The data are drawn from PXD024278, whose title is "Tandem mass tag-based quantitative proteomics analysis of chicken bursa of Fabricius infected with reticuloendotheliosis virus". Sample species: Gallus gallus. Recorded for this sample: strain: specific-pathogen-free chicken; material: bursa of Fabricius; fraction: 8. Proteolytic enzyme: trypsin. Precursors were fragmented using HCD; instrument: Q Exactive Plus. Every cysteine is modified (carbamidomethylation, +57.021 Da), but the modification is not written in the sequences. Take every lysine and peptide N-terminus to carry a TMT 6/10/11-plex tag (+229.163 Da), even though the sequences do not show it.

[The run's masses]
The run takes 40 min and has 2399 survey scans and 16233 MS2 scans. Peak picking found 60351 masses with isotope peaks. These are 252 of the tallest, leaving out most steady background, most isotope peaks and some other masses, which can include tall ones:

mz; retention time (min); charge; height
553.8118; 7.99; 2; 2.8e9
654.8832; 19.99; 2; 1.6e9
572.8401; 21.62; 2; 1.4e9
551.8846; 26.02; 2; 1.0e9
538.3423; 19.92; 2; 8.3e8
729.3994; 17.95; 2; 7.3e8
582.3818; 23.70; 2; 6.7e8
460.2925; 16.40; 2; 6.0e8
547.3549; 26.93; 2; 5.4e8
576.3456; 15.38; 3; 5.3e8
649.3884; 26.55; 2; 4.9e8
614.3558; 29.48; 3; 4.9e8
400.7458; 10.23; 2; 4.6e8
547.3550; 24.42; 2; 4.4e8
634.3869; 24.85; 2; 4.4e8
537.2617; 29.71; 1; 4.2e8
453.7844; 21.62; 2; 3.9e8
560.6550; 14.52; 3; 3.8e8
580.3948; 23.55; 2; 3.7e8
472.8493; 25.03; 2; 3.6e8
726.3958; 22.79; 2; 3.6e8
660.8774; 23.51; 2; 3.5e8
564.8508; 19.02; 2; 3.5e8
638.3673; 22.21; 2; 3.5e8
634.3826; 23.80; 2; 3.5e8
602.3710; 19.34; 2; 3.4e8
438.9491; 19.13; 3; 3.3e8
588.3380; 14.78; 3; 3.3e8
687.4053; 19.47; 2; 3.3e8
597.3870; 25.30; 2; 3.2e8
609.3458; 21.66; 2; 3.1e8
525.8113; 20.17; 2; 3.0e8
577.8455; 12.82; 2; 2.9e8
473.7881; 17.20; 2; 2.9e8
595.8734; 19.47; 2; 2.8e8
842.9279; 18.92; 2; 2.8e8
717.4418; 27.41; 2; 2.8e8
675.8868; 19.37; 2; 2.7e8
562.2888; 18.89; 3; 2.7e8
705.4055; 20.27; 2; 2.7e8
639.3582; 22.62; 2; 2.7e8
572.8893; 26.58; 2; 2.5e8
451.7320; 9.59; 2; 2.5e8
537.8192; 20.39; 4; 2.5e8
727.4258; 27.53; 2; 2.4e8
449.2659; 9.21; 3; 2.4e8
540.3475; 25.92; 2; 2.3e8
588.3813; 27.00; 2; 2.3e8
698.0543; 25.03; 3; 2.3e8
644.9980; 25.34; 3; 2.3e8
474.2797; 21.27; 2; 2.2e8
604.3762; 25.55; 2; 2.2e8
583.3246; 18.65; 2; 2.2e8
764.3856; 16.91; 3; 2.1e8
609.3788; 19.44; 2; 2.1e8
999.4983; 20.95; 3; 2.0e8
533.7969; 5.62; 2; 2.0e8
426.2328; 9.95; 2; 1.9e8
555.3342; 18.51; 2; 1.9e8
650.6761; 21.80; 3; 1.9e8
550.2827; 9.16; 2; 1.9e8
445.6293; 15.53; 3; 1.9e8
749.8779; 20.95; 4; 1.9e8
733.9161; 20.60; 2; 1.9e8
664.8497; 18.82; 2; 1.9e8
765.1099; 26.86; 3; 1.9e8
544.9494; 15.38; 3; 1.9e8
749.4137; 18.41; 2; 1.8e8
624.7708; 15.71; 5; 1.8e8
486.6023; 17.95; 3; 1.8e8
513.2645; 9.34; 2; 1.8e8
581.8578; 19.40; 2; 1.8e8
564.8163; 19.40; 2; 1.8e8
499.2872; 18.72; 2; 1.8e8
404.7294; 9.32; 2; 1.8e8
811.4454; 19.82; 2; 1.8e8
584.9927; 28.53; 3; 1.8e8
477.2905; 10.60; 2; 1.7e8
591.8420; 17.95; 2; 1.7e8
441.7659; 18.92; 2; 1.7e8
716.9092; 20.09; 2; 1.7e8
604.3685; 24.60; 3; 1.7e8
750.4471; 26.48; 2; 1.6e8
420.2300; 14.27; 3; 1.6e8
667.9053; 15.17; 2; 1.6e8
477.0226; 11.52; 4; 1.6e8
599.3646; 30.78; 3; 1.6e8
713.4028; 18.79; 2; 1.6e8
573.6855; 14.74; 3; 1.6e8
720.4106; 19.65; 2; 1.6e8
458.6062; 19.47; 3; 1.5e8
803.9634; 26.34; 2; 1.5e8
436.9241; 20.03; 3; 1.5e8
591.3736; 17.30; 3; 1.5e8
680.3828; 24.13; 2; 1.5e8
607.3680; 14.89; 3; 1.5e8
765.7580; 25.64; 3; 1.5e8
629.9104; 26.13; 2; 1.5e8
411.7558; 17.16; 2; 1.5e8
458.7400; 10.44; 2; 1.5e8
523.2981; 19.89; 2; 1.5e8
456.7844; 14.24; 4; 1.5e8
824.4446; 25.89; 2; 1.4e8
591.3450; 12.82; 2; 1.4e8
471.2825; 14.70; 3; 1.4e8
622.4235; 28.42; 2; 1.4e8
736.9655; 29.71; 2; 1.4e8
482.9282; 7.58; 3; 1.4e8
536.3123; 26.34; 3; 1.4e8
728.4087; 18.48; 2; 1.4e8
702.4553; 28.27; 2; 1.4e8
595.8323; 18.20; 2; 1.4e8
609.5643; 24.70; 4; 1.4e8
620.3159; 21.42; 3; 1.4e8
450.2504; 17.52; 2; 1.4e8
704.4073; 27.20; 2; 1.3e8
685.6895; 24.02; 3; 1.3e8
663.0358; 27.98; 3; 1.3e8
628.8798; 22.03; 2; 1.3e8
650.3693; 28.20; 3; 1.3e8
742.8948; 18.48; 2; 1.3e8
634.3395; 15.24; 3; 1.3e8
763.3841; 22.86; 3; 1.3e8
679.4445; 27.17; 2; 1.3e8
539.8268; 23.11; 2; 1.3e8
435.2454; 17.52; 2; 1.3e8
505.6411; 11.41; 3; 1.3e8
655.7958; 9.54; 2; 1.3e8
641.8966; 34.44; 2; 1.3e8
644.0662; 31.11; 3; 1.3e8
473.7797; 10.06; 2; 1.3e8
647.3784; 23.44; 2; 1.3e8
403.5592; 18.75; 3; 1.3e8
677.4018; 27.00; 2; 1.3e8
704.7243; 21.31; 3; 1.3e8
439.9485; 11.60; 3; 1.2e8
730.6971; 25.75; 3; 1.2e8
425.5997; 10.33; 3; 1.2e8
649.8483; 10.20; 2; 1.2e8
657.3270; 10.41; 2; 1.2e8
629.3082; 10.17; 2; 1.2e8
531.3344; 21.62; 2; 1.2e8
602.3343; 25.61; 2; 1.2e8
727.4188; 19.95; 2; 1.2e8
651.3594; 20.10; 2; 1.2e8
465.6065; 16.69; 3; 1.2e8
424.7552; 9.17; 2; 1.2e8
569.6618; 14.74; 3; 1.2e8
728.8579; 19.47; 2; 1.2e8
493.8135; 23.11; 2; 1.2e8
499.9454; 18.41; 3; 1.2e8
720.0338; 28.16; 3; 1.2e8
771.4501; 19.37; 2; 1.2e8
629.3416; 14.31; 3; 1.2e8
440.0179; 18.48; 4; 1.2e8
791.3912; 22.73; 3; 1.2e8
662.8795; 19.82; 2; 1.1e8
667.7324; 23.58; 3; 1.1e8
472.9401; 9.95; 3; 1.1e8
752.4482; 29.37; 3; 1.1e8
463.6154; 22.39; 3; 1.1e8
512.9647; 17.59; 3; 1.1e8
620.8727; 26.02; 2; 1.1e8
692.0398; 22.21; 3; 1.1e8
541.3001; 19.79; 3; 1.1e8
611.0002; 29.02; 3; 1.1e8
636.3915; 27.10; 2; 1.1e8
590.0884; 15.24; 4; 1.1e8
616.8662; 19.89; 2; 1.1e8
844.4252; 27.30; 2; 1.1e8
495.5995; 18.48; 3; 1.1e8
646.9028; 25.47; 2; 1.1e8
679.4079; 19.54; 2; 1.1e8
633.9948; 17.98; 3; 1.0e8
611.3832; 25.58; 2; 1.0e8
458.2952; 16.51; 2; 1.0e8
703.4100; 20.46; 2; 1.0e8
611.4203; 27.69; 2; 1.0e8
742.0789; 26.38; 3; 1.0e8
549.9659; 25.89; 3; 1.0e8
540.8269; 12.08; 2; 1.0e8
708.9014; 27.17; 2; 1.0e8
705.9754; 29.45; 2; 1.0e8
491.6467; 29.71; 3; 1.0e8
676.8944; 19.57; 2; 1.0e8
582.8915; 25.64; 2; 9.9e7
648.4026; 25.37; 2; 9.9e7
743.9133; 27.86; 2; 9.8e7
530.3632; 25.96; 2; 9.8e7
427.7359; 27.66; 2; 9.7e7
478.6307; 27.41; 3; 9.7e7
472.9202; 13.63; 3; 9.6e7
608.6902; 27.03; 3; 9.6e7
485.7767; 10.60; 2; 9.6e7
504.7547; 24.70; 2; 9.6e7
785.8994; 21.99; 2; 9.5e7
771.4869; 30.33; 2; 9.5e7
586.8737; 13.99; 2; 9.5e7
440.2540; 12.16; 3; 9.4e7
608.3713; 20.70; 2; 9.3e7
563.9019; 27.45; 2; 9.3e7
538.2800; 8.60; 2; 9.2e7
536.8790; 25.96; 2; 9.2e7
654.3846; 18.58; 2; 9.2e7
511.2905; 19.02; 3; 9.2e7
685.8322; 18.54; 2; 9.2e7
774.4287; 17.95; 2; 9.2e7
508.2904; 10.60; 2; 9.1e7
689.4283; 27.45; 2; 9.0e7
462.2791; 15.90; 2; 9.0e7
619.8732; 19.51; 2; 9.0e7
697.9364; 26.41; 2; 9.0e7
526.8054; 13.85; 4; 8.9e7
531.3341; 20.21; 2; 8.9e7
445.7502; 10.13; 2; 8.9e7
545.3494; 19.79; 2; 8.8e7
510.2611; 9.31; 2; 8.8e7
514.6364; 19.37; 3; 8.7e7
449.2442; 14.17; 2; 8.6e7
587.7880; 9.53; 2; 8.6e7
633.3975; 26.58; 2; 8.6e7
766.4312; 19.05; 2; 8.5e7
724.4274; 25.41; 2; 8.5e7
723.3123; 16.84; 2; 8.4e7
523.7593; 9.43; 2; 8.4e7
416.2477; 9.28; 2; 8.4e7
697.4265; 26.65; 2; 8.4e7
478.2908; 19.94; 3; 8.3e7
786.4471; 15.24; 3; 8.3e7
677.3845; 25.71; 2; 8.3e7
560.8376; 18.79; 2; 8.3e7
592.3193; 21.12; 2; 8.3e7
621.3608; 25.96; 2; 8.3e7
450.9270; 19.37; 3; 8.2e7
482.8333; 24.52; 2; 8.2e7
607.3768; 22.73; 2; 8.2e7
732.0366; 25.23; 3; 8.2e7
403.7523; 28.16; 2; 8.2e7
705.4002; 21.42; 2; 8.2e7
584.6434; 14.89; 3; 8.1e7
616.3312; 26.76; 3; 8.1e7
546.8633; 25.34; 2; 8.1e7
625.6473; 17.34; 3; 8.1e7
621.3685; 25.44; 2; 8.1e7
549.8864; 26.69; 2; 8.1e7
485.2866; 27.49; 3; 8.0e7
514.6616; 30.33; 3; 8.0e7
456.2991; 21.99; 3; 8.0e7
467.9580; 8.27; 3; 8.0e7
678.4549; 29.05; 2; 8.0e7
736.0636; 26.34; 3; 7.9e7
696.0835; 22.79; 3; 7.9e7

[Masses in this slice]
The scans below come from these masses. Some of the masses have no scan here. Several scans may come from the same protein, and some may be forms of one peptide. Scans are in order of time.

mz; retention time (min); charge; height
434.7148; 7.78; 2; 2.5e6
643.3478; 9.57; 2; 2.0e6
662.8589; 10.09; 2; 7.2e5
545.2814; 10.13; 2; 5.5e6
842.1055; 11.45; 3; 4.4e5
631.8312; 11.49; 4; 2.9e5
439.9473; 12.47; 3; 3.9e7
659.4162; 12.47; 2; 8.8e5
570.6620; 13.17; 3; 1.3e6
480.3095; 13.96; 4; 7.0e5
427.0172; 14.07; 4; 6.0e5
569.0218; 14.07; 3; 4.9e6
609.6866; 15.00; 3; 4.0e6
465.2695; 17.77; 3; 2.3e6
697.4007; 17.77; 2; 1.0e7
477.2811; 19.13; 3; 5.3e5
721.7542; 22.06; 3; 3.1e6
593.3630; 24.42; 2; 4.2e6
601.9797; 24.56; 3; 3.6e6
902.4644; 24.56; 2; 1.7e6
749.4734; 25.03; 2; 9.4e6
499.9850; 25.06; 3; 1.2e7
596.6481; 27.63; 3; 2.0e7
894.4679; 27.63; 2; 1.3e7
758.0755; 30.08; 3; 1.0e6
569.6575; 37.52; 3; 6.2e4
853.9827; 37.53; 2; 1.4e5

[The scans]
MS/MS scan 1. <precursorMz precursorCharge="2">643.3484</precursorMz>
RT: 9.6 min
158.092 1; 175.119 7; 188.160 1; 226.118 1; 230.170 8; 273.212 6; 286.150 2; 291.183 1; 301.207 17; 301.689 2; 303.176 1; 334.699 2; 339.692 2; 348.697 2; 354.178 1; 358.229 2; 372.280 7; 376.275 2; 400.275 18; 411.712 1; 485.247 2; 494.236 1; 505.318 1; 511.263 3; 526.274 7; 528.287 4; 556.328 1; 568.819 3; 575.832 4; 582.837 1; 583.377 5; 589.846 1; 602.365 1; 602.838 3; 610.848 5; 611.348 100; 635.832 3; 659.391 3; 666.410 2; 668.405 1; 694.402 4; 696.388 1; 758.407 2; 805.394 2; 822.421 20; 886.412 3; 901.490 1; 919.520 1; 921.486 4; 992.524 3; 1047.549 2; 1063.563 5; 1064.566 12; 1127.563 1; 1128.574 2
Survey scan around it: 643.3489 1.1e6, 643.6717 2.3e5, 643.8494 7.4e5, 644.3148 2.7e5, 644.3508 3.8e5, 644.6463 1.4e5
Putative peptide: AVPNM[Oxidation]PQQR
Assignment confidence: very strong, 99%
Alternatives: n/a
Source protein: Ataxin 2 (ATXN2, A0A8V1A9A2)
Peak labels: precursor-CH4SO²⁺ = 611.348 | y7-CH4SO = 822.421 | b2 = 400.275 | b1 = 301.207 | tag ion = 230.170 | a2 = 372.280 | y1 = 175.119 | a1 = 273.212 | y4 = 528.287 | y8-CH4SO = 921.486 | y4-NH3 = 511.263 | y7 = 886.412 | y2-NH3 = 286.150 | b5 = 758.407 | internal PQQ = 354.178 | b7-CH4SO = 919.520 | y1-NH3 = 158.092 | y2 = 303.176

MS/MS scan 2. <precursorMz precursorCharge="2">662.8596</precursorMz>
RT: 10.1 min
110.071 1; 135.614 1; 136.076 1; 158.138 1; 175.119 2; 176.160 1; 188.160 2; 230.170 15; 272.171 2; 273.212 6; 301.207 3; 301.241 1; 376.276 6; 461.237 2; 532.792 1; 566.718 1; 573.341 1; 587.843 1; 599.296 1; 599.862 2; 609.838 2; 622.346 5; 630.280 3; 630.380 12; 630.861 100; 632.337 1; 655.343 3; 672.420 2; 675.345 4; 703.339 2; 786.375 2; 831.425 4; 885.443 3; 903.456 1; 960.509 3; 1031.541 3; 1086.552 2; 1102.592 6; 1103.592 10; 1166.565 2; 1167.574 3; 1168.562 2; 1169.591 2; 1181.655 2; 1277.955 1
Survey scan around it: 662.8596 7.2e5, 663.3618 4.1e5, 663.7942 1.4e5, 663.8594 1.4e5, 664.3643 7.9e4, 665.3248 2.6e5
Putative peptide: ACQNM[Oxidation]VK
Assignment confidence: weak, 55%
Alternatives: n/a
Source protein: DNA (cytosine-5)-methyltransferase 1 (DNMT1, Q92072), if the peptide is right
Peak labels: precursor-CH4SO²⁺ = 630.861 | tag ion = 230.170 | a1 = 273.212 | y1 = 376.276 | a4 = 675.345 | b1 = 301.207 | y6-CH4SO = 960.509 | b6-CH4SO = 885.443 | b4 = 703.339 | b5-CH4SO = 786.375 | b2 = 461.237 | y4-CH4SO = 672.420

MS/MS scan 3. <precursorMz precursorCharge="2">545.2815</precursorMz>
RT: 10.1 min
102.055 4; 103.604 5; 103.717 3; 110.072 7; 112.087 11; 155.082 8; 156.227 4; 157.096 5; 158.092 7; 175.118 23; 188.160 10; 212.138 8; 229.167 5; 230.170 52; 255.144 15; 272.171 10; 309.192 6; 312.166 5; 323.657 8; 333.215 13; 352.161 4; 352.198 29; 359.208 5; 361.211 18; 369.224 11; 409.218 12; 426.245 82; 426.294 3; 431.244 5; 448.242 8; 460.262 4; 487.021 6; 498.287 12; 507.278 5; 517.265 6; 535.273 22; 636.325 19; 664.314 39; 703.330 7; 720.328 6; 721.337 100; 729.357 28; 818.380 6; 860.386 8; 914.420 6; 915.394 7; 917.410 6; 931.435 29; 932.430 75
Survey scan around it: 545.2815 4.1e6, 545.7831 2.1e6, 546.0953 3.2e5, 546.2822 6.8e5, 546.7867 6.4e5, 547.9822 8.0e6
Putative peptide: MSSEGPPR
Assignment confidence: very strong, 99%
Alternatives: n/a
Source protein: Ataxin 2 (ATXN2, A0A8V1A9A2)
Peak labels: b5 = 721.337 | y4 = 426.245 | tag ion = 230.170 | b4 = 664.314 | y3-NH3 = 352.198 | y7 = 729.357 | y1 = 175.118 | b3 = 535.273 | b1 = 361.211 | y2-NH3 = 255.144 | a1 = 333.215 | y4-NH3 = 409.218 | y3 = 369.224 | R-NH3 immonium = 112.087 | y2 = 272.171 | b2 = 448.242 | internal GP = 155.082 | y1-NH3 = 158.092 | b5-H2O = 703.330 | b3-H2O = 517.265 | a3 = 507.278 | E immonium = 102.055

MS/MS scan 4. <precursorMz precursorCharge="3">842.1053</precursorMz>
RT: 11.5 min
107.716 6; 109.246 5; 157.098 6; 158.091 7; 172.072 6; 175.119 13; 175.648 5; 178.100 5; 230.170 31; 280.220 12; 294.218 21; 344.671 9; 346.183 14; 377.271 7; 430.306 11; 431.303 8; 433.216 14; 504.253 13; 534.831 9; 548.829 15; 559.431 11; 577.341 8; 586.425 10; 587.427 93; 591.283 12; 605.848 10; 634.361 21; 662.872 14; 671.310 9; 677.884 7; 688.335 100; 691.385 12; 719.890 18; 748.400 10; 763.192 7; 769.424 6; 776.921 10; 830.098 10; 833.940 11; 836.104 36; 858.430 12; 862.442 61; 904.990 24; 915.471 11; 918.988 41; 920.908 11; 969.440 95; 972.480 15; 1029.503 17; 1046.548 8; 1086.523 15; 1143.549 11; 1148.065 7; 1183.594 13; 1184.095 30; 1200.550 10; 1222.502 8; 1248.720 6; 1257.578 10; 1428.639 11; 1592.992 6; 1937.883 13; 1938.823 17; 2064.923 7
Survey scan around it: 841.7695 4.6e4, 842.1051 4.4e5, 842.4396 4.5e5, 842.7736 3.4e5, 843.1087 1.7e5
Putative peptide: KPPGGGGSGGGGGGGGGGGLPSASGGGR
Assignment confidence: very strong, 99%
Alternatives: n/a
Source protein: Ataxin 2 (ATXN2, A0A8V1A9A2)
Peak labels: y8 = 688.335 | y27²⁺ = 969.440 | b1 = 587.427 | b19²⁺ = 862.442 | b20²⁺ = 918.988 | precursor-H2O³⁺ = 836.104 | tag ion = 230.170 | b1²⁺ = 294.218 | b11²⁺ = 634.361 | b14²⁺ = 719.890 | y13 = 1029.503 | y14 = 1086.523 | b8²⁺ = 548.829 | y12 = 972.480 | y5 = 433.216 | b12²⁺ = 662.872 | y4 = 346.183 | y1 = 175.119 | y27 = 1937.883 | y6 = 504.253 | y10 = 858.430 | y7 = 591.283 | b13²⁺ = 691.385 | y15 = 1143.549 | a1 = 559.431 | y26²⁺ = 920.908 | y20 = 1428.639 | b18²⁺ = 833.940 | y11 = 915.471 | b10²⁺ = 605.848 | y16 = 1200.550 | b15²⁺ = 748.400 | b16²⁺ = 776.921 | y17 = 1257.578 | y8-NH3 = 671.310 | y8²⁺ = 344.671 | b9²⁺ = 577.341 | b23²⁺ = 1046.548 | y1-NH3 = 158.091 | internal GGG = 172.072

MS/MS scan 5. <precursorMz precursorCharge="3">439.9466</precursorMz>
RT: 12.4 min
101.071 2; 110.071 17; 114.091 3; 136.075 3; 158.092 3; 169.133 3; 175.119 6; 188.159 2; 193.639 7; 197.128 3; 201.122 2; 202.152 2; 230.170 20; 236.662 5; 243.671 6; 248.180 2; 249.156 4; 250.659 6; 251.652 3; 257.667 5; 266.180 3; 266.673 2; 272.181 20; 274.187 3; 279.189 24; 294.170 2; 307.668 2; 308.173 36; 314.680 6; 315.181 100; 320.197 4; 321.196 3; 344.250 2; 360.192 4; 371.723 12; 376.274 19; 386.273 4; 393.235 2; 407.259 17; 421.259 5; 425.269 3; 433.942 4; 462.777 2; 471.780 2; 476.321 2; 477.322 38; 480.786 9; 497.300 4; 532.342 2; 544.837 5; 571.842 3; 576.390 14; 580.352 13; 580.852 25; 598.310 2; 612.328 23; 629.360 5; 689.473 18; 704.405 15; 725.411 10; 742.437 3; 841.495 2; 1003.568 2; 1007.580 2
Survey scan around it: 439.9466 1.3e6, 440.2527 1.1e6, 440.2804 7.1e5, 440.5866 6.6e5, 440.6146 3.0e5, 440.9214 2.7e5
Putative peptide: RQDLVTK
Assignment confidence: very strong, 99%
Alternatives: n/a
Source protein: Dolichyl-diphosphooligosaccharide--protein glycosyltransferase subunit 1 (A0A8V1AFT8)
Peak labels: b3²⁺ = 315.181 | y2 = 477.322 | b3-NH3 = 612.328 | tag ion = 230.170 | y1 = 376.274 | y4 = 689.473 | y3 = 576.390 | b4²⁺ = 371.723 | b4-NH3 = 725.411 | b1²⁺ = 193.639 | b3 = 629.360 | b5²⁺ = 421.259 | b2²⁺ = 257.667 | b2-NH3²⁺ = 249.156 | b1 = 386.273 | b2-NH3 = 497.300 | precursor-H2O³⁺ = 433.942 | b4 = 742.437 | b6-H2O²⁺ = 462.777 | Q immonium = 101.071 | internal VT = 201.122 | b6²⁺ = 471.780

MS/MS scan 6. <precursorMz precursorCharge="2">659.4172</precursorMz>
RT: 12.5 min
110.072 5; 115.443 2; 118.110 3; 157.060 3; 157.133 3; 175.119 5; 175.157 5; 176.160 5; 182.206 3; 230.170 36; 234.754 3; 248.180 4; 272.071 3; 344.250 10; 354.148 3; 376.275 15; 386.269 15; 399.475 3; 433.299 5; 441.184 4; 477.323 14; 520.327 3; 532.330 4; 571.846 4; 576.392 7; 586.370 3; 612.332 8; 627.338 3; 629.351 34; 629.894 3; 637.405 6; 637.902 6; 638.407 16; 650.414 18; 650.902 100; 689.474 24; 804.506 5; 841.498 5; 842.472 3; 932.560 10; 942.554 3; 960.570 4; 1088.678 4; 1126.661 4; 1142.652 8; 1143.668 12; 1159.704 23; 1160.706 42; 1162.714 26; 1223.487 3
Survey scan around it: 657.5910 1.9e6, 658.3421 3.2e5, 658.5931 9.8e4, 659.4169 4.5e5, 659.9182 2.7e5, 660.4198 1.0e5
The same neutral mass as scan 5, in a different charge state and at about the same time. Recurring here: that scan's b1, b3, y1, y2, y3 and y4.
Putative peptide: RQDLVTK
Assignment confidence: very strong, 99%
Alternatives: n/a
Source protein: Dolichyl-diphosphooligosaccharide--protein glycosyltransferase subunit 1 (A0A8V1AFT8)
Peak labels: precursor-NH3²⁺ = 650.902 | tag ion = 230.170 | b3 = 629.351 | y4 = 689.474 | precursor-H2O²⁺ = 650.414 | b1 = 386.269 | y1 = 376.275 | y2 = 477.323 | y6 = 932.560 | b3-NH3 = 612.332 | y3 = 576.392 | y5 = 804.506 | b5 = 841.498 | b6 = 942.554

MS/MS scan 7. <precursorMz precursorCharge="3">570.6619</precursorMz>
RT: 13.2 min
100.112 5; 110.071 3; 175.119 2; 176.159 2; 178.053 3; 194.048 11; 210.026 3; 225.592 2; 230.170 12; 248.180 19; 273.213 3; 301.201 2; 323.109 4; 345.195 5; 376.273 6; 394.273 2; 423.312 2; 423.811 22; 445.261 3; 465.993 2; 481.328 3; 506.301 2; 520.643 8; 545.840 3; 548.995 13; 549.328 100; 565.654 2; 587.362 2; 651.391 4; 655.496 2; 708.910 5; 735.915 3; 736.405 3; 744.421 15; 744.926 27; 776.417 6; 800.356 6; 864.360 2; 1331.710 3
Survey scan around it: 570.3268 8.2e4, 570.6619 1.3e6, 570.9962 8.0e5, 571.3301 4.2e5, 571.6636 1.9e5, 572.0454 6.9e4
Putative peptide: DQM[Oxidation]EDLKK
Assignment confidence: strong, 85%
Alternatives: n/a
Source protein: Rho-associated protein kinase (ROCK1, A0A8V0XRE1)
Peak labels: precursor-CH4SO³⁺ = 549.328 | y3²⁺ = 423.811 | tag ion = 230.170 | b5-CH4SO = 800.356 | y1 = 376.273 | b1 = 345.195 | a2 = 445.261 | y5²⁺ = 545.840 | y4²⁺ = 481.328 | b5 = 864.360

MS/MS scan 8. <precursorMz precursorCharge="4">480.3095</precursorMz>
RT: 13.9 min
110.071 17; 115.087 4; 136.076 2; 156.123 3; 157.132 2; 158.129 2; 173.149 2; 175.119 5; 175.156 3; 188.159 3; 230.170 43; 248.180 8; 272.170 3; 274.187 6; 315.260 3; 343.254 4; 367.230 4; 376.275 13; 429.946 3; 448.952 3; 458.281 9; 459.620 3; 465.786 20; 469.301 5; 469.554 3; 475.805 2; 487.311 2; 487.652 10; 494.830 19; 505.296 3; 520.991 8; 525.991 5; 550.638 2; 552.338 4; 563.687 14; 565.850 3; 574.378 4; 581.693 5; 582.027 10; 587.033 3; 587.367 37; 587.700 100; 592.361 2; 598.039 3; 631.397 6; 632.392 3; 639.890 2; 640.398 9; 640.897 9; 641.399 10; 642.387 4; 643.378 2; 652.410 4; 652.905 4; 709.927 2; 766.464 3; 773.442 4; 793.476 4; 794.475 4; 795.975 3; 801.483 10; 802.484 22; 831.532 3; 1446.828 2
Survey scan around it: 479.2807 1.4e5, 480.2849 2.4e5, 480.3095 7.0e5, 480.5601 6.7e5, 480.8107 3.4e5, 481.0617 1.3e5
Putative peptide: IDKDKGPTK
Assignment confidence: strong, 95%
Alternatives: n/a
Source protein: DNA (cytosine-5)-methyltransferase 1 (DNMT1, Q92072)
Peak labels: tag ion = 230.170 | b4²⁺ = 465.786 | y5²⁺ = 494.830 | y1 = 376.275 | y7³⁺ = 487.652 | b2 = 458.281 | y4 = 631.397 | y8³⁺ = 525.991 | y3 = 574.378 | y6²⁺ = 552.338 | b1 = 343.254 | b6³⁺ = 448.952 | b5³⁺ = 429.946 | a1 = 315.260 | precursor-H2O⁴⁺ = 475.805

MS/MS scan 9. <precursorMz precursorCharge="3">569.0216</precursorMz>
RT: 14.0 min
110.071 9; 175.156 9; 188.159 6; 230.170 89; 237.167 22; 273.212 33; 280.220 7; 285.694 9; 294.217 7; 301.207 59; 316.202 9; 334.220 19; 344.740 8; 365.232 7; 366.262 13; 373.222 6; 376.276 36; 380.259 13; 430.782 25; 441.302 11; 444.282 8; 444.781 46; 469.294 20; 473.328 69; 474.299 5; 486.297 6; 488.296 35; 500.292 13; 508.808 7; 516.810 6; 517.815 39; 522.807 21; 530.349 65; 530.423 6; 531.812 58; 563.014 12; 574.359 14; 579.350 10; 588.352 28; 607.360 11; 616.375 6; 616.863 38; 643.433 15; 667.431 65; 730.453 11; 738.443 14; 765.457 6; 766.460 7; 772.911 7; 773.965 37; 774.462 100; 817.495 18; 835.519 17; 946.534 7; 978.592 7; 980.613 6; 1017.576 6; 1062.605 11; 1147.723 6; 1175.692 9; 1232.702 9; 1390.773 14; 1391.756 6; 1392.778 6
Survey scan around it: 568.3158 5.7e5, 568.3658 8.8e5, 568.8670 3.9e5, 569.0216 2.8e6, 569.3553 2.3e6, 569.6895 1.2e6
Putative peptide: KTAESSLGPK
Assignment confidence: very strong, 99%
Alternatives: n/a
Source protein: Ataxin 2 (ATXN2, A0A8V1A9A2)
Peak labels: tag ion = 230.170 | y2 = 473.328 | y3 = 530.349 | b6²⁺ = 531.812 | b4²⁺ = 444.781 | b8²⁺ = 616.863 | y1 = 376.276 | b5²⁺ = 488.296 | b7²⁺ = 588.352 | y2²⁺ = 237.167 | b6-H2O²⁺ = 522.807 | y6 = 817.495 | y4 = 643.433 | b3²⁺ = 380.259 | y8-H2O²⁺ = 500.292 | precursor-H2O³⁺ = 563.014 | b6 = 1062.605 | b7-H2O²⁺ = 579.350 | b7 = 1175.692 | b2²⁺ = 344.740 | y7 = 946.534 | b1²⁺ = 294.217 | y8 = 1017.576

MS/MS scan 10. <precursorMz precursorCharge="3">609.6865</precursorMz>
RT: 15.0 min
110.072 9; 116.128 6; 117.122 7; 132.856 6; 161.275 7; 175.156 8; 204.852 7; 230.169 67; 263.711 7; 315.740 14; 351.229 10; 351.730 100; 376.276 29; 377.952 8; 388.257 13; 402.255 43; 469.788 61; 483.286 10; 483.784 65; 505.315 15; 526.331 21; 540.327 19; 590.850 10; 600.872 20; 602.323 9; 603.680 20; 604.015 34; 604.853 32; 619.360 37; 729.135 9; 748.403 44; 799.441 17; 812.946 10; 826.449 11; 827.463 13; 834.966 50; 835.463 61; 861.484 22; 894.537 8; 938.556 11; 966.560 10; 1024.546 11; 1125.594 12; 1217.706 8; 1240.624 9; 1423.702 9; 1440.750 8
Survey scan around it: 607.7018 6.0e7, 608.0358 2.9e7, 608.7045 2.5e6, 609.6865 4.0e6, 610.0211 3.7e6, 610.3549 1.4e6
Putative peptide: KDTYIENEK
Assignment confidence: very strong, 99%
Alternatives: n/a
Source protein: Dolichyl-diphosphooligosaccharide--protein glycosyltransferase subunit 1 (A0A8V1AFT8)
Peak labels: b2²⁺ = 351.730 | tag ion = 230.169 | b4²⁺ = 483.784 | y4 = 748.403 | b3²⁺ = 402.255 | y3 = 619.360 | precursor-NH3³⁺ = 604.015 | b6²⁺ = 604.853 | y1 = 376.276 | y5 = 861.484 | precursor-H2O³⁺ = 603.680 | b5²⁺ = 540.327 | y2 = 505.315 | y7 = 1125.594 | y6 = 1024.546 | b4 = 966.560 | y8 = 1240.624

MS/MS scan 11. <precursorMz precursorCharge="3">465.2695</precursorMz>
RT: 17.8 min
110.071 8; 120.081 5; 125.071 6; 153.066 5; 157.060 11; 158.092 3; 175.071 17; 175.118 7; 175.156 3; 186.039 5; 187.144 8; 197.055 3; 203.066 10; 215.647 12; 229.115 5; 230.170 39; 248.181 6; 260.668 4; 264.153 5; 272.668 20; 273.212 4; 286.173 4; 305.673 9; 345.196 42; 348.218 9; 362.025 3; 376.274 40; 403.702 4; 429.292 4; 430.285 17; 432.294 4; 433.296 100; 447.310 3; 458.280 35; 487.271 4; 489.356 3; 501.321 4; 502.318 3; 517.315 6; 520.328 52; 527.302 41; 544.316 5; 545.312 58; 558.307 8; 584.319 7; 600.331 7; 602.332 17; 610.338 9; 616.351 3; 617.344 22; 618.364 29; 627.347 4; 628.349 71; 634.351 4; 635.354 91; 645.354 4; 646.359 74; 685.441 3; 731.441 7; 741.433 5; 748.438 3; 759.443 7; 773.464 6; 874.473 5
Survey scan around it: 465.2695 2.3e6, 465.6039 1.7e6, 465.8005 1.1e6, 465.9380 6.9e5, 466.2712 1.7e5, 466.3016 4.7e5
Putative peptide: DISTLN[Deamidated]SGK
Assignment confidence: very strong, 99%
Alternatives: n/a
Source protein: Dolichyl-diphosphooligosaccharide--protein glycosyltransferase subunit 1 (A0A8V1AFT8)
Peak labels: y2 = 433.296 | y4 = 635.354 | b4 = 646.359 | b4-H2O = 628.349 | b3 = 545.312 | y3 = 520.328 | b1 = 345.196 | b3-H2O = 527.302 | y1 = 376.274 | tag ion = 230.170 | b2 = 458.280 | a4 = 618.364 | y4-H2O = 617.344 | internal N[Deamidated]S-CO = 175.071 | a2 = 430.285 | internal N[Deamidated]S = 203.066 | b5 = 759.443 | a3 = 517.315 | b6 = 874.473 | b5-H2O = 741.433 | internal LN[Deamidated] = 229.115 | y3²⁺ = 260.668 | y5 = 748.438 | y3-H2O = 502.318

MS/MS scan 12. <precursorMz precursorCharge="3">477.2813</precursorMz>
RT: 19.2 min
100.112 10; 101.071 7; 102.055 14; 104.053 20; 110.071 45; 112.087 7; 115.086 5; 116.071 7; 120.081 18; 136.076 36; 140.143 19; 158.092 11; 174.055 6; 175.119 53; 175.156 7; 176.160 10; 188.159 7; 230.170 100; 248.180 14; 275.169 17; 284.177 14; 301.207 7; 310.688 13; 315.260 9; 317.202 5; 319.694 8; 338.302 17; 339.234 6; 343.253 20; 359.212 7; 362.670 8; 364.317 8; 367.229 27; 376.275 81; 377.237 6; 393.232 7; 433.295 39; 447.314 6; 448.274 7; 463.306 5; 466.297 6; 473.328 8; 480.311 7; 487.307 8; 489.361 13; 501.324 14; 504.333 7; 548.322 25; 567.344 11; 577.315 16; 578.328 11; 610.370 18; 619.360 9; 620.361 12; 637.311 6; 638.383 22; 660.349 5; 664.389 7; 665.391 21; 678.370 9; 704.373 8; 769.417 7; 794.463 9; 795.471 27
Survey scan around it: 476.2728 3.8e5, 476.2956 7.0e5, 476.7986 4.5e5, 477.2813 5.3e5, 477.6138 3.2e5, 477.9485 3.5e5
Putative peptide: HLSAMLDGK
Assignment confidence: strong, 90%
Alternatives: n/a
Source protein: HSPB1 associated protein 1 (HSPBAP1, A0A8V0Z6G4)
Peak labels: tag ion = 230.170 | y1 = 376.275 | H immonium = 110.071 | y2 = 433.295 | b1 = 367.229 | y3 = 548.322 | b4 = 638.383 | M immonium = 104.053 | b3-H2O²⁺ = 275.169 | b3²⁺ = 284.177 | b4-H2O²⁺ = 310.688 | b3 = 567.344 | b4²⁺ = 319.694 | b5 = 769.417 | b2 = 480.311 | a1 = 339.234

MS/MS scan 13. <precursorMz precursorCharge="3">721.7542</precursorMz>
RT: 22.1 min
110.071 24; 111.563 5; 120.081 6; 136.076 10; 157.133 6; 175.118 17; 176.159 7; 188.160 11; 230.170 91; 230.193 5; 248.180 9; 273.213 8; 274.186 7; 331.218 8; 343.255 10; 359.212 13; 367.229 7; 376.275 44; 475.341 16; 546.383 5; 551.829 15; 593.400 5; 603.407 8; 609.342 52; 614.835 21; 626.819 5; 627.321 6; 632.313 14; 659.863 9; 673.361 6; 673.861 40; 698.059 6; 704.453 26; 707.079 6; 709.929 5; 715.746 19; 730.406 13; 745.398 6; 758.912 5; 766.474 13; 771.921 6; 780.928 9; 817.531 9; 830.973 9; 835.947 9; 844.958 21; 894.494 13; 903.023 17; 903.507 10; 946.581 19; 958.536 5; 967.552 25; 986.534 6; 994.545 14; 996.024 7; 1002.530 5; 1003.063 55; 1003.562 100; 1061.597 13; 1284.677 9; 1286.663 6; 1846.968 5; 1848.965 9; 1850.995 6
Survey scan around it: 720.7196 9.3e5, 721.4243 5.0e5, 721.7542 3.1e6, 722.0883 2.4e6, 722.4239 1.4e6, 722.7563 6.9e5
Putative peptide: EGSEIKDEITQVK
Assignment confidence: very strong, 99%
Alternatives: n/a
Source protein: DNA (cytosine-5)-methyltransferase 1 (DNMT1, Q92072)
Peak labels: tag ion = 230.170 | b7²⁺ = 609.342 | y1 = 376.275 | b8²⁺ = 673.861 | y4 = 704.453 | b11²⁺ = 844.958 | precursor-H2O³⁺ = 715.746 | y6 = 946.581 | y12²⁺ = 903.023 | y2 = 475.341 | b6²⁺ = 551.829 | b4 = 632.313 | b9²⁺ = 730.406 | b12²⁺ = 894.494 | y7 = 1061.597 | y9²⁺ = 766.474 | b1 = 359.212 | b10²⁺ = 780.928 | y5 = 817.531 | b11-H2O²⁺ = 835.947 | y3 = 603.407 | a1 = 331.218 | b5 = 745.398 | b10-H2O²⁺ = 771.921 | y8²⁺ = 709.929

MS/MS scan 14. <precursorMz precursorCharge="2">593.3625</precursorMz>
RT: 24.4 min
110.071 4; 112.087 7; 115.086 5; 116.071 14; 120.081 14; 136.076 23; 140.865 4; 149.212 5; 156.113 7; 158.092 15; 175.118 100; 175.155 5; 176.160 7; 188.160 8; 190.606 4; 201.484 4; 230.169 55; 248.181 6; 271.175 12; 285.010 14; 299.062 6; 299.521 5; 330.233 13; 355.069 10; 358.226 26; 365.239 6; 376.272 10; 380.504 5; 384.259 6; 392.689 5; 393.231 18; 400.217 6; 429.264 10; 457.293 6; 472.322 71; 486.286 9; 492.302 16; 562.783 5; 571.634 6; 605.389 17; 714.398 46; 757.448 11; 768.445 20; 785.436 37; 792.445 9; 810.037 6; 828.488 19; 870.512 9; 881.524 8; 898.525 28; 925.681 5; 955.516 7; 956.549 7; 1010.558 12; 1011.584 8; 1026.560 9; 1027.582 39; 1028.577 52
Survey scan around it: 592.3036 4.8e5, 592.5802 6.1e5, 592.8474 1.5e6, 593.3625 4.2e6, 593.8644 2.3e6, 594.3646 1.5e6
Putative peptide: QAGIDALLR
Assignment confidence: strong, 90%
Alternatives: n/a
Source protein: Trafficking protein particle complex subunit 4 (TRAPPC4, F1NU38)
Peak labels: y1 = 175.118 | y4 = 472.322 | tag ion = 230.169 | b5 = 714.398 | b6 = 785.436 | b7 = 898.525 | b1 = 358.226 | y8 = 828.488 | y1-NH3 = 158.092 | a1 = 330.233 | y2-NH3 = 271.175 | y7 = 757.448 | b2 = 429.264 | b3 = 486.286 | b8 = 1011.584 | R-NH3 immonium = 112.087 | y3-NH3 = 384.259

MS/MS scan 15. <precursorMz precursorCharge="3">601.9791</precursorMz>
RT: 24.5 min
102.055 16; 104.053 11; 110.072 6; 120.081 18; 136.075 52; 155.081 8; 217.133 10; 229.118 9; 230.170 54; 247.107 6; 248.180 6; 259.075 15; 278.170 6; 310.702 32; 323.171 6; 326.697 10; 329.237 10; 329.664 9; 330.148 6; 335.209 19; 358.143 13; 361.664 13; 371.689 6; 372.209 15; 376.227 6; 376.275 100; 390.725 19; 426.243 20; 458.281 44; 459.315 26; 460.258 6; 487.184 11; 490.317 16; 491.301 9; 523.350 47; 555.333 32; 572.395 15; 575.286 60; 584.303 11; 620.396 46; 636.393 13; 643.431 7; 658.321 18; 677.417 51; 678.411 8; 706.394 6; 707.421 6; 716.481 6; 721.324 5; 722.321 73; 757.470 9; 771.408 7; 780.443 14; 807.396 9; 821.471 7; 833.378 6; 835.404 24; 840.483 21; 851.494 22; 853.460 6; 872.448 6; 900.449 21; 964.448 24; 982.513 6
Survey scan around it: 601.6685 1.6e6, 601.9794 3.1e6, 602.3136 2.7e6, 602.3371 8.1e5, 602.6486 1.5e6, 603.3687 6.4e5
Putative peptide: TEDM[Oxidation]IEYGPFK
Assignment confidence: very strong, 99%
Alternatives: n/a
Source protein: Dolichyl-diphosphooligosaccharide--protein glycosyltransferase subunit 1 (A0A8V1AFT8)
Peak labels: y1 = 376.275 | b4 = 722.321 | b3 = 575.286 | tag ion = 230.170 | Y immonium = 136.075 | y4 = 677.417 | y3 = 620.396 | y3²⁺ = 310.702 | b6 = 964.448 | b5 = 835.404 | b6-CH4SO = 900.449 | y5 = 840.483 | b4-CH4SO = 658.321 | F immonium = 120.081 | E immonium = 102.055 | M immonium = 104.053 | internal GP = 155.081 | b5-CH4SO = 771.408 | b2 = 460.258

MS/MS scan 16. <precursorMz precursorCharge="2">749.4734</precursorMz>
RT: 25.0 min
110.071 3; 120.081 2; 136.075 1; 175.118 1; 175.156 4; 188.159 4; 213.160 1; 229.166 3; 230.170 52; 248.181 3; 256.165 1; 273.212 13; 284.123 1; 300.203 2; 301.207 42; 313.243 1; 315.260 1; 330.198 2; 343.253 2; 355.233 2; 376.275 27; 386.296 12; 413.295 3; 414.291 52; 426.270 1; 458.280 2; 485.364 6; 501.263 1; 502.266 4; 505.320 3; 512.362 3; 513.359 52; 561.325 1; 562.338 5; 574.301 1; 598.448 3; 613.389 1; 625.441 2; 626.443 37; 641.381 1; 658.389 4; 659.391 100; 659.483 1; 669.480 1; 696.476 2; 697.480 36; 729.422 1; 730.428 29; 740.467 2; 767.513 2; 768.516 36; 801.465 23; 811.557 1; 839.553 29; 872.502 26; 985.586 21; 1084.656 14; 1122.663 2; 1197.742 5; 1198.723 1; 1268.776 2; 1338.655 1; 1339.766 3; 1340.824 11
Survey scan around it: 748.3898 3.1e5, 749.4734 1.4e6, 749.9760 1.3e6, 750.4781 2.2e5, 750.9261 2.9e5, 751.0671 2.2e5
Putative peptide: AIVLAAAPGEK
Assignment confidence: very strong, 99%
Alternatives: n/a
Source protein: DNA (cytosine-5)-methyltransferase 1 (DNMT1, Q92072)
Peak labels: y4 = 659.391 | b3 = 513.359 | tag ion = 230.170 | b2 = 414.291 | b1 = 301.207 | b4 = 626.443 | b5 = 697.480 | b6 = 768.516 | y5 = 730.428 | b7 = 839.553 | y1 = 376.275 | y7 = 872.502 | y6 = 801.465 | y8 = 985.586 | y9 = 1084.656 | a1 = 273.212 | a2 = 386.296 | a3 = 485.364 | y10 = 1197.742 | y3 = 562.338 | y2 = 505.320 | a4 = 598.448 | precursor-H2O²⁺ = 740.467 | internal VLAA = 355.233 | b10 = 1122.663 | internal LAA = 256.165 | a5 = 669.480 | y4-H2O = 641.381 | a7 = 811.557 | internal IV = 213.160 | internal PGE = 284.123

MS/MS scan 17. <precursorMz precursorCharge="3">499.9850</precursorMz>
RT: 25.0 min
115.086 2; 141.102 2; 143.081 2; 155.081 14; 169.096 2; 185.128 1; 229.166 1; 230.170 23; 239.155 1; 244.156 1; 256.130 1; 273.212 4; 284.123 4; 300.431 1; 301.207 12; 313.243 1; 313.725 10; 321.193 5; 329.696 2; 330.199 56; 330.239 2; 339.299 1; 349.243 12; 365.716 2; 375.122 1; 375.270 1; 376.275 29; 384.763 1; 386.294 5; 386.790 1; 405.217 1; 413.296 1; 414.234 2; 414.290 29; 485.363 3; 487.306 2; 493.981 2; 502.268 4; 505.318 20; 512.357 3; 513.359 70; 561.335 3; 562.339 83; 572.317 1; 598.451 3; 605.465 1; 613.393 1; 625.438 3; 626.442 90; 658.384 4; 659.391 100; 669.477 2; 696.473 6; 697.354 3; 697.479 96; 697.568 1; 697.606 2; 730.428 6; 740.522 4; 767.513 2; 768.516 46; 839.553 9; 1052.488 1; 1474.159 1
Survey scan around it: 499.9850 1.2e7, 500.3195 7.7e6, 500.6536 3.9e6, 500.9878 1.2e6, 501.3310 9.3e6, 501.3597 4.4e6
Same neutral mass as scan 16, at another charge and at about the same time. Recurring here: scan 16's b5, b6, b7, y1, y2, y3, y4 and y5.
Putative peptide: AIVLAAAPGEK
Assignment confidence: very strong, 99%
Alternatives: n/a
Source protein: DNA (cytosine-5)-methyltransferase 1 (DNMT1, Q92072)
Peak labels: y4 = 659.391 | b5 = 697.479 | b4 = 626.442 | y3 = 562.339 | b3 = 513.359 | y4²⁺ = 330.199 | b6 = 768.516 | b2 = 414.290 | y1 = 376.275 | tag ion = 230.170 | y2 = 505.318 | internal PG = 155.081 | b1 = 301.207 | b7 = 839.553 | y5 = 730.428 | y4-H2O²⁺ = 321.193 | a2 = 386.294 | internal PGE = 284.123 | a6 = 740.522 | a1 = 273.212 | a3 = 485.363 | a4 = 598.451 | y2-H2O = 487.306 | internal AA-CO = 115.086 | y5²⁺ = 365.716 | internal AP = 169.096 | precursor-H2O³⁺ = 493.981 | internal AP-CO = 141.102 | internal AA = 143.081 | y2-H2O²⁺ = 244.156 | internal LA = 185.128

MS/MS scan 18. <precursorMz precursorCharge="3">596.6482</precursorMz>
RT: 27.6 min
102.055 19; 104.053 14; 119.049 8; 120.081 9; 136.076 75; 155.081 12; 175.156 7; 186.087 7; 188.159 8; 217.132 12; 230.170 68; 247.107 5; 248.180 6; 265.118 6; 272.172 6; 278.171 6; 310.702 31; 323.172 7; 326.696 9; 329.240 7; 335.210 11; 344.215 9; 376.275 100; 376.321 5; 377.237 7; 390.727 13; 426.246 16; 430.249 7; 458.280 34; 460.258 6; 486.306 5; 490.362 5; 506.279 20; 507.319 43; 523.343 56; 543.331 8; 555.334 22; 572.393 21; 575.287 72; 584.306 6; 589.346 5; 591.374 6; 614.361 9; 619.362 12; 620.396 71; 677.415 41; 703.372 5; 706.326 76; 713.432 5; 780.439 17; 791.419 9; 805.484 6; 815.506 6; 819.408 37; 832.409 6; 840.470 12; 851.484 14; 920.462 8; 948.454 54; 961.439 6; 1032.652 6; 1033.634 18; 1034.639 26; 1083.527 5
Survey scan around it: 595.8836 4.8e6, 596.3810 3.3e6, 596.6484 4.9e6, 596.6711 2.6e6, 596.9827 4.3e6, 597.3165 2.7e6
Against scan 15, the neutral mass is about 15.99 Da lighter. Shared peaks include scan 15's b2, b3, y1, y3, y3²⁺, y4 and y5. Moved by the same mass: scan 15's b4 to 706.326, b5 to 819.408, b6 to 948.454.
Putative peptide: TEDMIEYGPFK
Assignment confidence: very strong, 99%
Alternatives: n/a
Source protein: Dolichyl-diphosphooligosaccharide--protein glycosyltransferase subunit 1 (A0A8V1AFT8)
Peak labels: y1 = 376.275 | b4 = 706.326 | Y immonium = 136.076 | b3 = 575.287 | y3 = 620.396 | tag ion = 230.170 | y2 = 523.343 | b6 = 948.454 | y4 = 677.415 | b5 = 819.408 | y3²⁺ = 310.702 | E immonium = 102.055 | M immonium = 104.053 | y5 = 840.470 | internal GP = 155.081 | a5 = 791.419 | F immonium = 120.081 | a6 = 920.462 | b2 = 460.258

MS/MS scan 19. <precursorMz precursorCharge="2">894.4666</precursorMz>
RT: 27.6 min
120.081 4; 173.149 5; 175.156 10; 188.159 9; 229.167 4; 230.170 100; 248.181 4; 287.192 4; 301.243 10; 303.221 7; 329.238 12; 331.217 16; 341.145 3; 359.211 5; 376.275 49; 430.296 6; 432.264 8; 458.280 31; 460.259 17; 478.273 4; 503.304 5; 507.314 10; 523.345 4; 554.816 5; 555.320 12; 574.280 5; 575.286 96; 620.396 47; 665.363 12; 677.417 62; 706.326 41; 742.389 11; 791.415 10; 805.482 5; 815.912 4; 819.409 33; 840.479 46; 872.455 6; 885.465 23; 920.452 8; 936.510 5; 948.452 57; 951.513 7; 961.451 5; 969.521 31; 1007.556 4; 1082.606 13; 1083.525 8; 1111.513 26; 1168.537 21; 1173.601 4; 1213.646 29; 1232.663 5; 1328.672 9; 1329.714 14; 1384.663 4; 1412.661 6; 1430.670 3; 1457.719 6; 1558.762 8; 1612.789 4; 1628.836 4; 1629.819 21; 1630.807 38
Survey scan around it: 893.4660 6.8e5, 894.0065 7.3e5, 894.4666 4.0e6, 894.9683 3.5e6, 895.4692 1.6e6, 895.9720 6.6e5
Same neutral mass as scan 18, in a different charge state and at about the same time. Recurring here: that scan's b4, b5, b6, y1, y2, y3, y4 and y5.
Putative peptide: TEDMIEYGPFK
Assignment confidence: very strong, 99%
Alternatives: n/a
Source protein: Dolichyl-diphosphooligosaccharide--protein glycosyltransferase subunit 1 (A0A8V1AFT8)
Peak labels: tag ion = 230.170 | b3 = 575.286 | y4 = 677.417 | b6 = 948.452 | y1 = 376.275 | y3 = 620.396 | y5 = 840.479 | b4 = 706.326 | b5 = 819.409 | y6 = 969.521 | y8 = 1213.646 | b7 = 1111.513 | precursor-H2O²⁺ = 885.465 | b8 = 1168.537 | b2 = 460.259 | b1 = 331.217 | y7 = 1082.606 | a5 = 791.415 | y9 = 1328.672 | a6 = 920.452 | a7 = 1083.525 | a2 = 432.264 | a1 = 303.221 | y6-H2O = 951.513 | b10 = 1412.661 | y10 = 1457.719 | y2 = 523.345 | a10 = 1384.663 | F immonium = 120.081
Apparently also in the isolation window: VEPPQAMNALMK [z=2] - b2 = 458.280 | y2 = 507.314 | y5 = 805.482 | y7 = 1007.556 | y9 = 1232.663 | y10 = 1329.714

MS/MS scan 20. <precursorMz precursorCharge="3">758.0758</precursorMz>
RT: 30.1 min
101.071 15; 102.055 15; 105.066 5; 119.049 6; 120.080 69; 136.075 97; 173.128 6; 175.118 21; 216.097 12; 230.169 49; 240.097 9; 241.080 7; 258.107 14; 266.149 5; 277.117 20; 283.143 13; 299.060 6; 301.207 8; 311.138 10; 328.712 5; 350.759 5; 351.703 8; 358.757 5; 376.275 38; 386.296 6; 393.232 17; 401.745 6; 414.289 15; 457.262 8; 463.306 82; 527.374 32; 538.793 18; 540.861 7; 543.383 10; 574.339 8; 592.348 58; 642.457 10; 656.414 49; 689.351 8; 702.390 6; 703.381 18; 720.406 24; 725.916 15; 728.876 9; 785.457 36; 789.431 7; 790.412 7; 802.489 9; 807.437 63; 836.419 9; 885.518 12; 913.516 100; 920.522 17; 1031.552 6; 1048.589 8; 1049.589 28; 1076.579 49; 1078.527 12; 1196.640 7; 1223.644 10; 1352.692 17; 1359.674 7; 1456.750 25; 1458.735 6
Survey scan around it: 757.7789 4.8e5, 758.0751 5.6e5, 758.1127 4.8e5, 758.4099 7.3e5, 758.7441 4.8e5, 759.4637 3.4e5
Putative peptide: ALLEEQYFELSQESK
Assignment confidence: very strong, 99%
Alternatives: n/a
Source protein: Rho-associated protein kinase (ROCK1, A0A8V0XRE1)
Peak labels: b6 = 913.516 | Y immonium = 136.075 | y2 = 463.306 | F immonium = 120.080 | y5 = 807.437 | y3 = 592.348 | b7 = 1076.579 | b4 = 656.414 | tag ion = 230.169 | y1 = 376.275 | b5 = 785.457 | b3 = 527.374 | y4 = 720.406 | internal FE = 277.117 | y4-NH3 = 703.381 | b9 = 1352.692 | y6 = 920.522 | E immonium = 102.055 | b2 = 414.289 | Q immonium = 101.071 | internal EQ = 258.107 | internal YF-CO = 283.143 | a6 = 885.518 | internal SQ = 216.097 | b8 = 1223.644 | internal YF = 311.138 | internal EQ-H2O = 240.097 | y4-H2O²⁺ = 351.703 | y3-H2O = 574.339 | b1 = 301.207 | a7 = 1048.589 | y5-H2O = 789.431 | y5-NH3 = 790.412 | y8 = 1196.640 | a2 = 386.296 | y7-H2O = 1031.552 | y4-H2O = 702.390

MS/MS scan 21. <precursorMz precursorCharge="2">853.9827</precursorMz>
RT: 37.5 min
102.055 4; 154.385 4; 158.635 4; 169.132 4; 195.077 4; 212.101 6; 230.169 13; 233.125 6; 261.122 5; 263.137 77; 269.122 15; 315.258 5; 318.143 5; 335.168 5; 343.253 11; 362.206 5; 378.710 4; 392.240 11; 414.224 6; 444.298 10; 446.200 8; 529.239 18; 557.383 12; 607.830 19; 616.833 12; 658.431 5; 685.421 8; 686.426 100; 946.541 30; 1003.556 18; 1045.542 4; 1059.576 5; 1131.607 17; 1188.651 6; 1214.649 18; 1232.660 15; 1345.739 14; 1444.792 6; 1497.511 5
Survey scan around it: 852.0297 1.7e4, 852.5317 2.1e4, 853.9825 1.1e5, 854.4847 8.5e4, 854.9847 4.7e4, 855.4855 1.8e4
Putative peptide: LTLEPYGQTIVPF
Assignment confidence: very strong, 99%
Alternatives: n/a
Source protein: ATP binding cassette subfamily A member 3 (ABCA3, A0A8V0Z1U4)
Peak labels: b4 = 686.426 | y2 = 263.137 | b6 = 946.541 | b7 = 1003.556 | b9-H2O = 1214.649 | b8 = 1131.607 | b9 = 1232.660 | b10 = 1345.739 | tag ion = 230.169 | b3 = 557.383 | b1 = 343.253 | b2 = 444.298 | internal PYGQ = 446.200 | internal PY-CO = 233.125 | b11 = 1444.792 | internal PYG = 318.143 | internal PY = 261.122 | a1 = 315.258 | y3 = 362.206 | a4 = 658.431 | E immonium = 102.055

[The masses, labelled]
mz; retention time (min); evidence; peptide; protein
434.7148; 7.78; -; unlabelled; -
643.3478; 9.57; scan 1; AVPNM[Oxidation]PQQR; ATXN2
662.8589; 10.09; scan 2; ACQNM[Oxidation]VK (uncertain); DNMT1, if the peptide is right
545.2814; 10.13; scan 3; MSSEGPPR; ATXN2
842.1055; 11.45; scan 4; KPPGGGGSGGGGGGGGGGGLPSASGGGR; ATXN2
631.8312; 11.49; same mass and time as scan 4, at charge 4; KPPGGGGSGGGGGGGGGGGLPSASGGGR; ATXN2
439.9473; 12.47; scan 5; RQDLVTK; Dolichyl-diphosphooligosaccharide--protein glycosyltransferase subunit 1 (A0A8V1AFT8)
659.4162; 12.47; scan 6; RQDLVTK; Dolichyl-diphosphooligosaccharide--protein glycosyltransferase subunit 1 (A0A8V1AFT8)
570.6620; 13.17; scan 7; DQM[Oxidation]EDLKK; ROCK1
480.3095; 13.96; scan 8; IDKDKGPTK; DNMT1
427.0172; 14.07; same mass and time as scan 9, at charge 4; KTAESSLGPK; ATXN2
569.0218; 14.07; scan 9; KTAESSLGPK; ATXN2
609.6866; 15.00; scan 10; KDTYIENEK; Dolichyl-diphosphooligosaccharide--protein glycosyltransferase subunit 1 (A0A8V1AFT8)
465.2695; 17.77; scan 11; DISTLN[Deamidated]SGK; Dolichyl-diphosphooligosaccharide--protein glycosyltransferase subunit 1 (A0A8V1AFT8)
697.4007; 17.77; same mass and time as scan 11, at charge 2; DISTLN[Deamidated]SGK; Dolichyl-diphosphooligosaccharide--protein glycosyltransferase subunit 1 (A0A8V1AFT8)
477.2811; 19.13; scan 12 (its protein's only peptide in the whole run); HLSAMLDGK; HSPBAP1 (rests on one peptide)
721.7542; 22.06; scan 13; EGSEIKDEITQVK; DNMT1
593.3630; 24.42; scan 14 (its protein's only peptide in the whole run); QAGIDALLR; TRAPPC4 (rests on one peptide)
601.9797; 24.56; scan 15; TEDM[Oxidation]IEYGPFK; Dolichyl-diphosphooligosaccharide--protein glycosyltransferase subunit 1 (A0A8V1AFT8)
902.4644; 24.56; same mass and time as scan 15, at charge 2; TEDM[Oxidation]IEYGPFK; Dolichyl-diphosphooligosaccharide--protein glycosyltransferase subunit 1 (A0A8V1AFT8)
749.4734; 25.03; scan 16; AIVLAAAPGEK; DNMT1
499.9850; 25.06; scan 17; AIVLAAAPGEK; DNMT1
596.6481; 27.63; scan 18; TEDMIEYGPFK; Dolichyl-diphosphooligosaccharide--protein glycosyltransferase subunit 1 (A0A8V1AFT8)
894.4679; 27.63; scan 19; TEDMIEYGPFK; Dolichyl-diphosphooligosaccharide--protein glycosyltransferase subunit 1 (A0A8V1AFT8)
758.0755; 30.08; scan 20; ALLEEQYFELSQESK; ROCK1
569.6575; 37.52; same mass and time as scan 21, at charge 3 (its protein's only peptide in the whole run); LTLEPYGQTIVPF; ABCA3 (rests on one peptide)
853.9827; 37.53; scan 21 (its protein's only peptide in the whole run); LTLEPYGQTIVPF; ABCA3 (rests on one peptide)

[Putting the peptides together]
- Scans 1, 3, 4 and 9: 4 peptides of Ataxin 2 (ATXN2, A0A8V1A9A2). These scans cover residues 18-45, 117-126, 421-428 and 762-770 of its 1058 residues.
- Scans 5, 6, 10, 11, 15, 18 and 19: 4 peptides of Dolichyl-diphosphooligosaccharide--protein glycosyltransferase subunit 1 (A0A8V1AFT8). These scans cover residues 279-289, 593-601, 664-672 and 678-684 of its 692 residues.
- Scans 7 and 20: 2 peptides of Rho-associated protein kinase (ROCK1, A0A8V0XRE1). These scans cover residues 523-530 and 909-923 of its 1395 residues.
- Scans 8, 13, 16 and 17: 3 peptides of DNA (cytosine-5)-methyltransferase 1 (DNMT1, Q92072). These scans cover residues 239-251, 520-528 and 1228-1238 of its 1537 residues. Scan 2 may belong here too.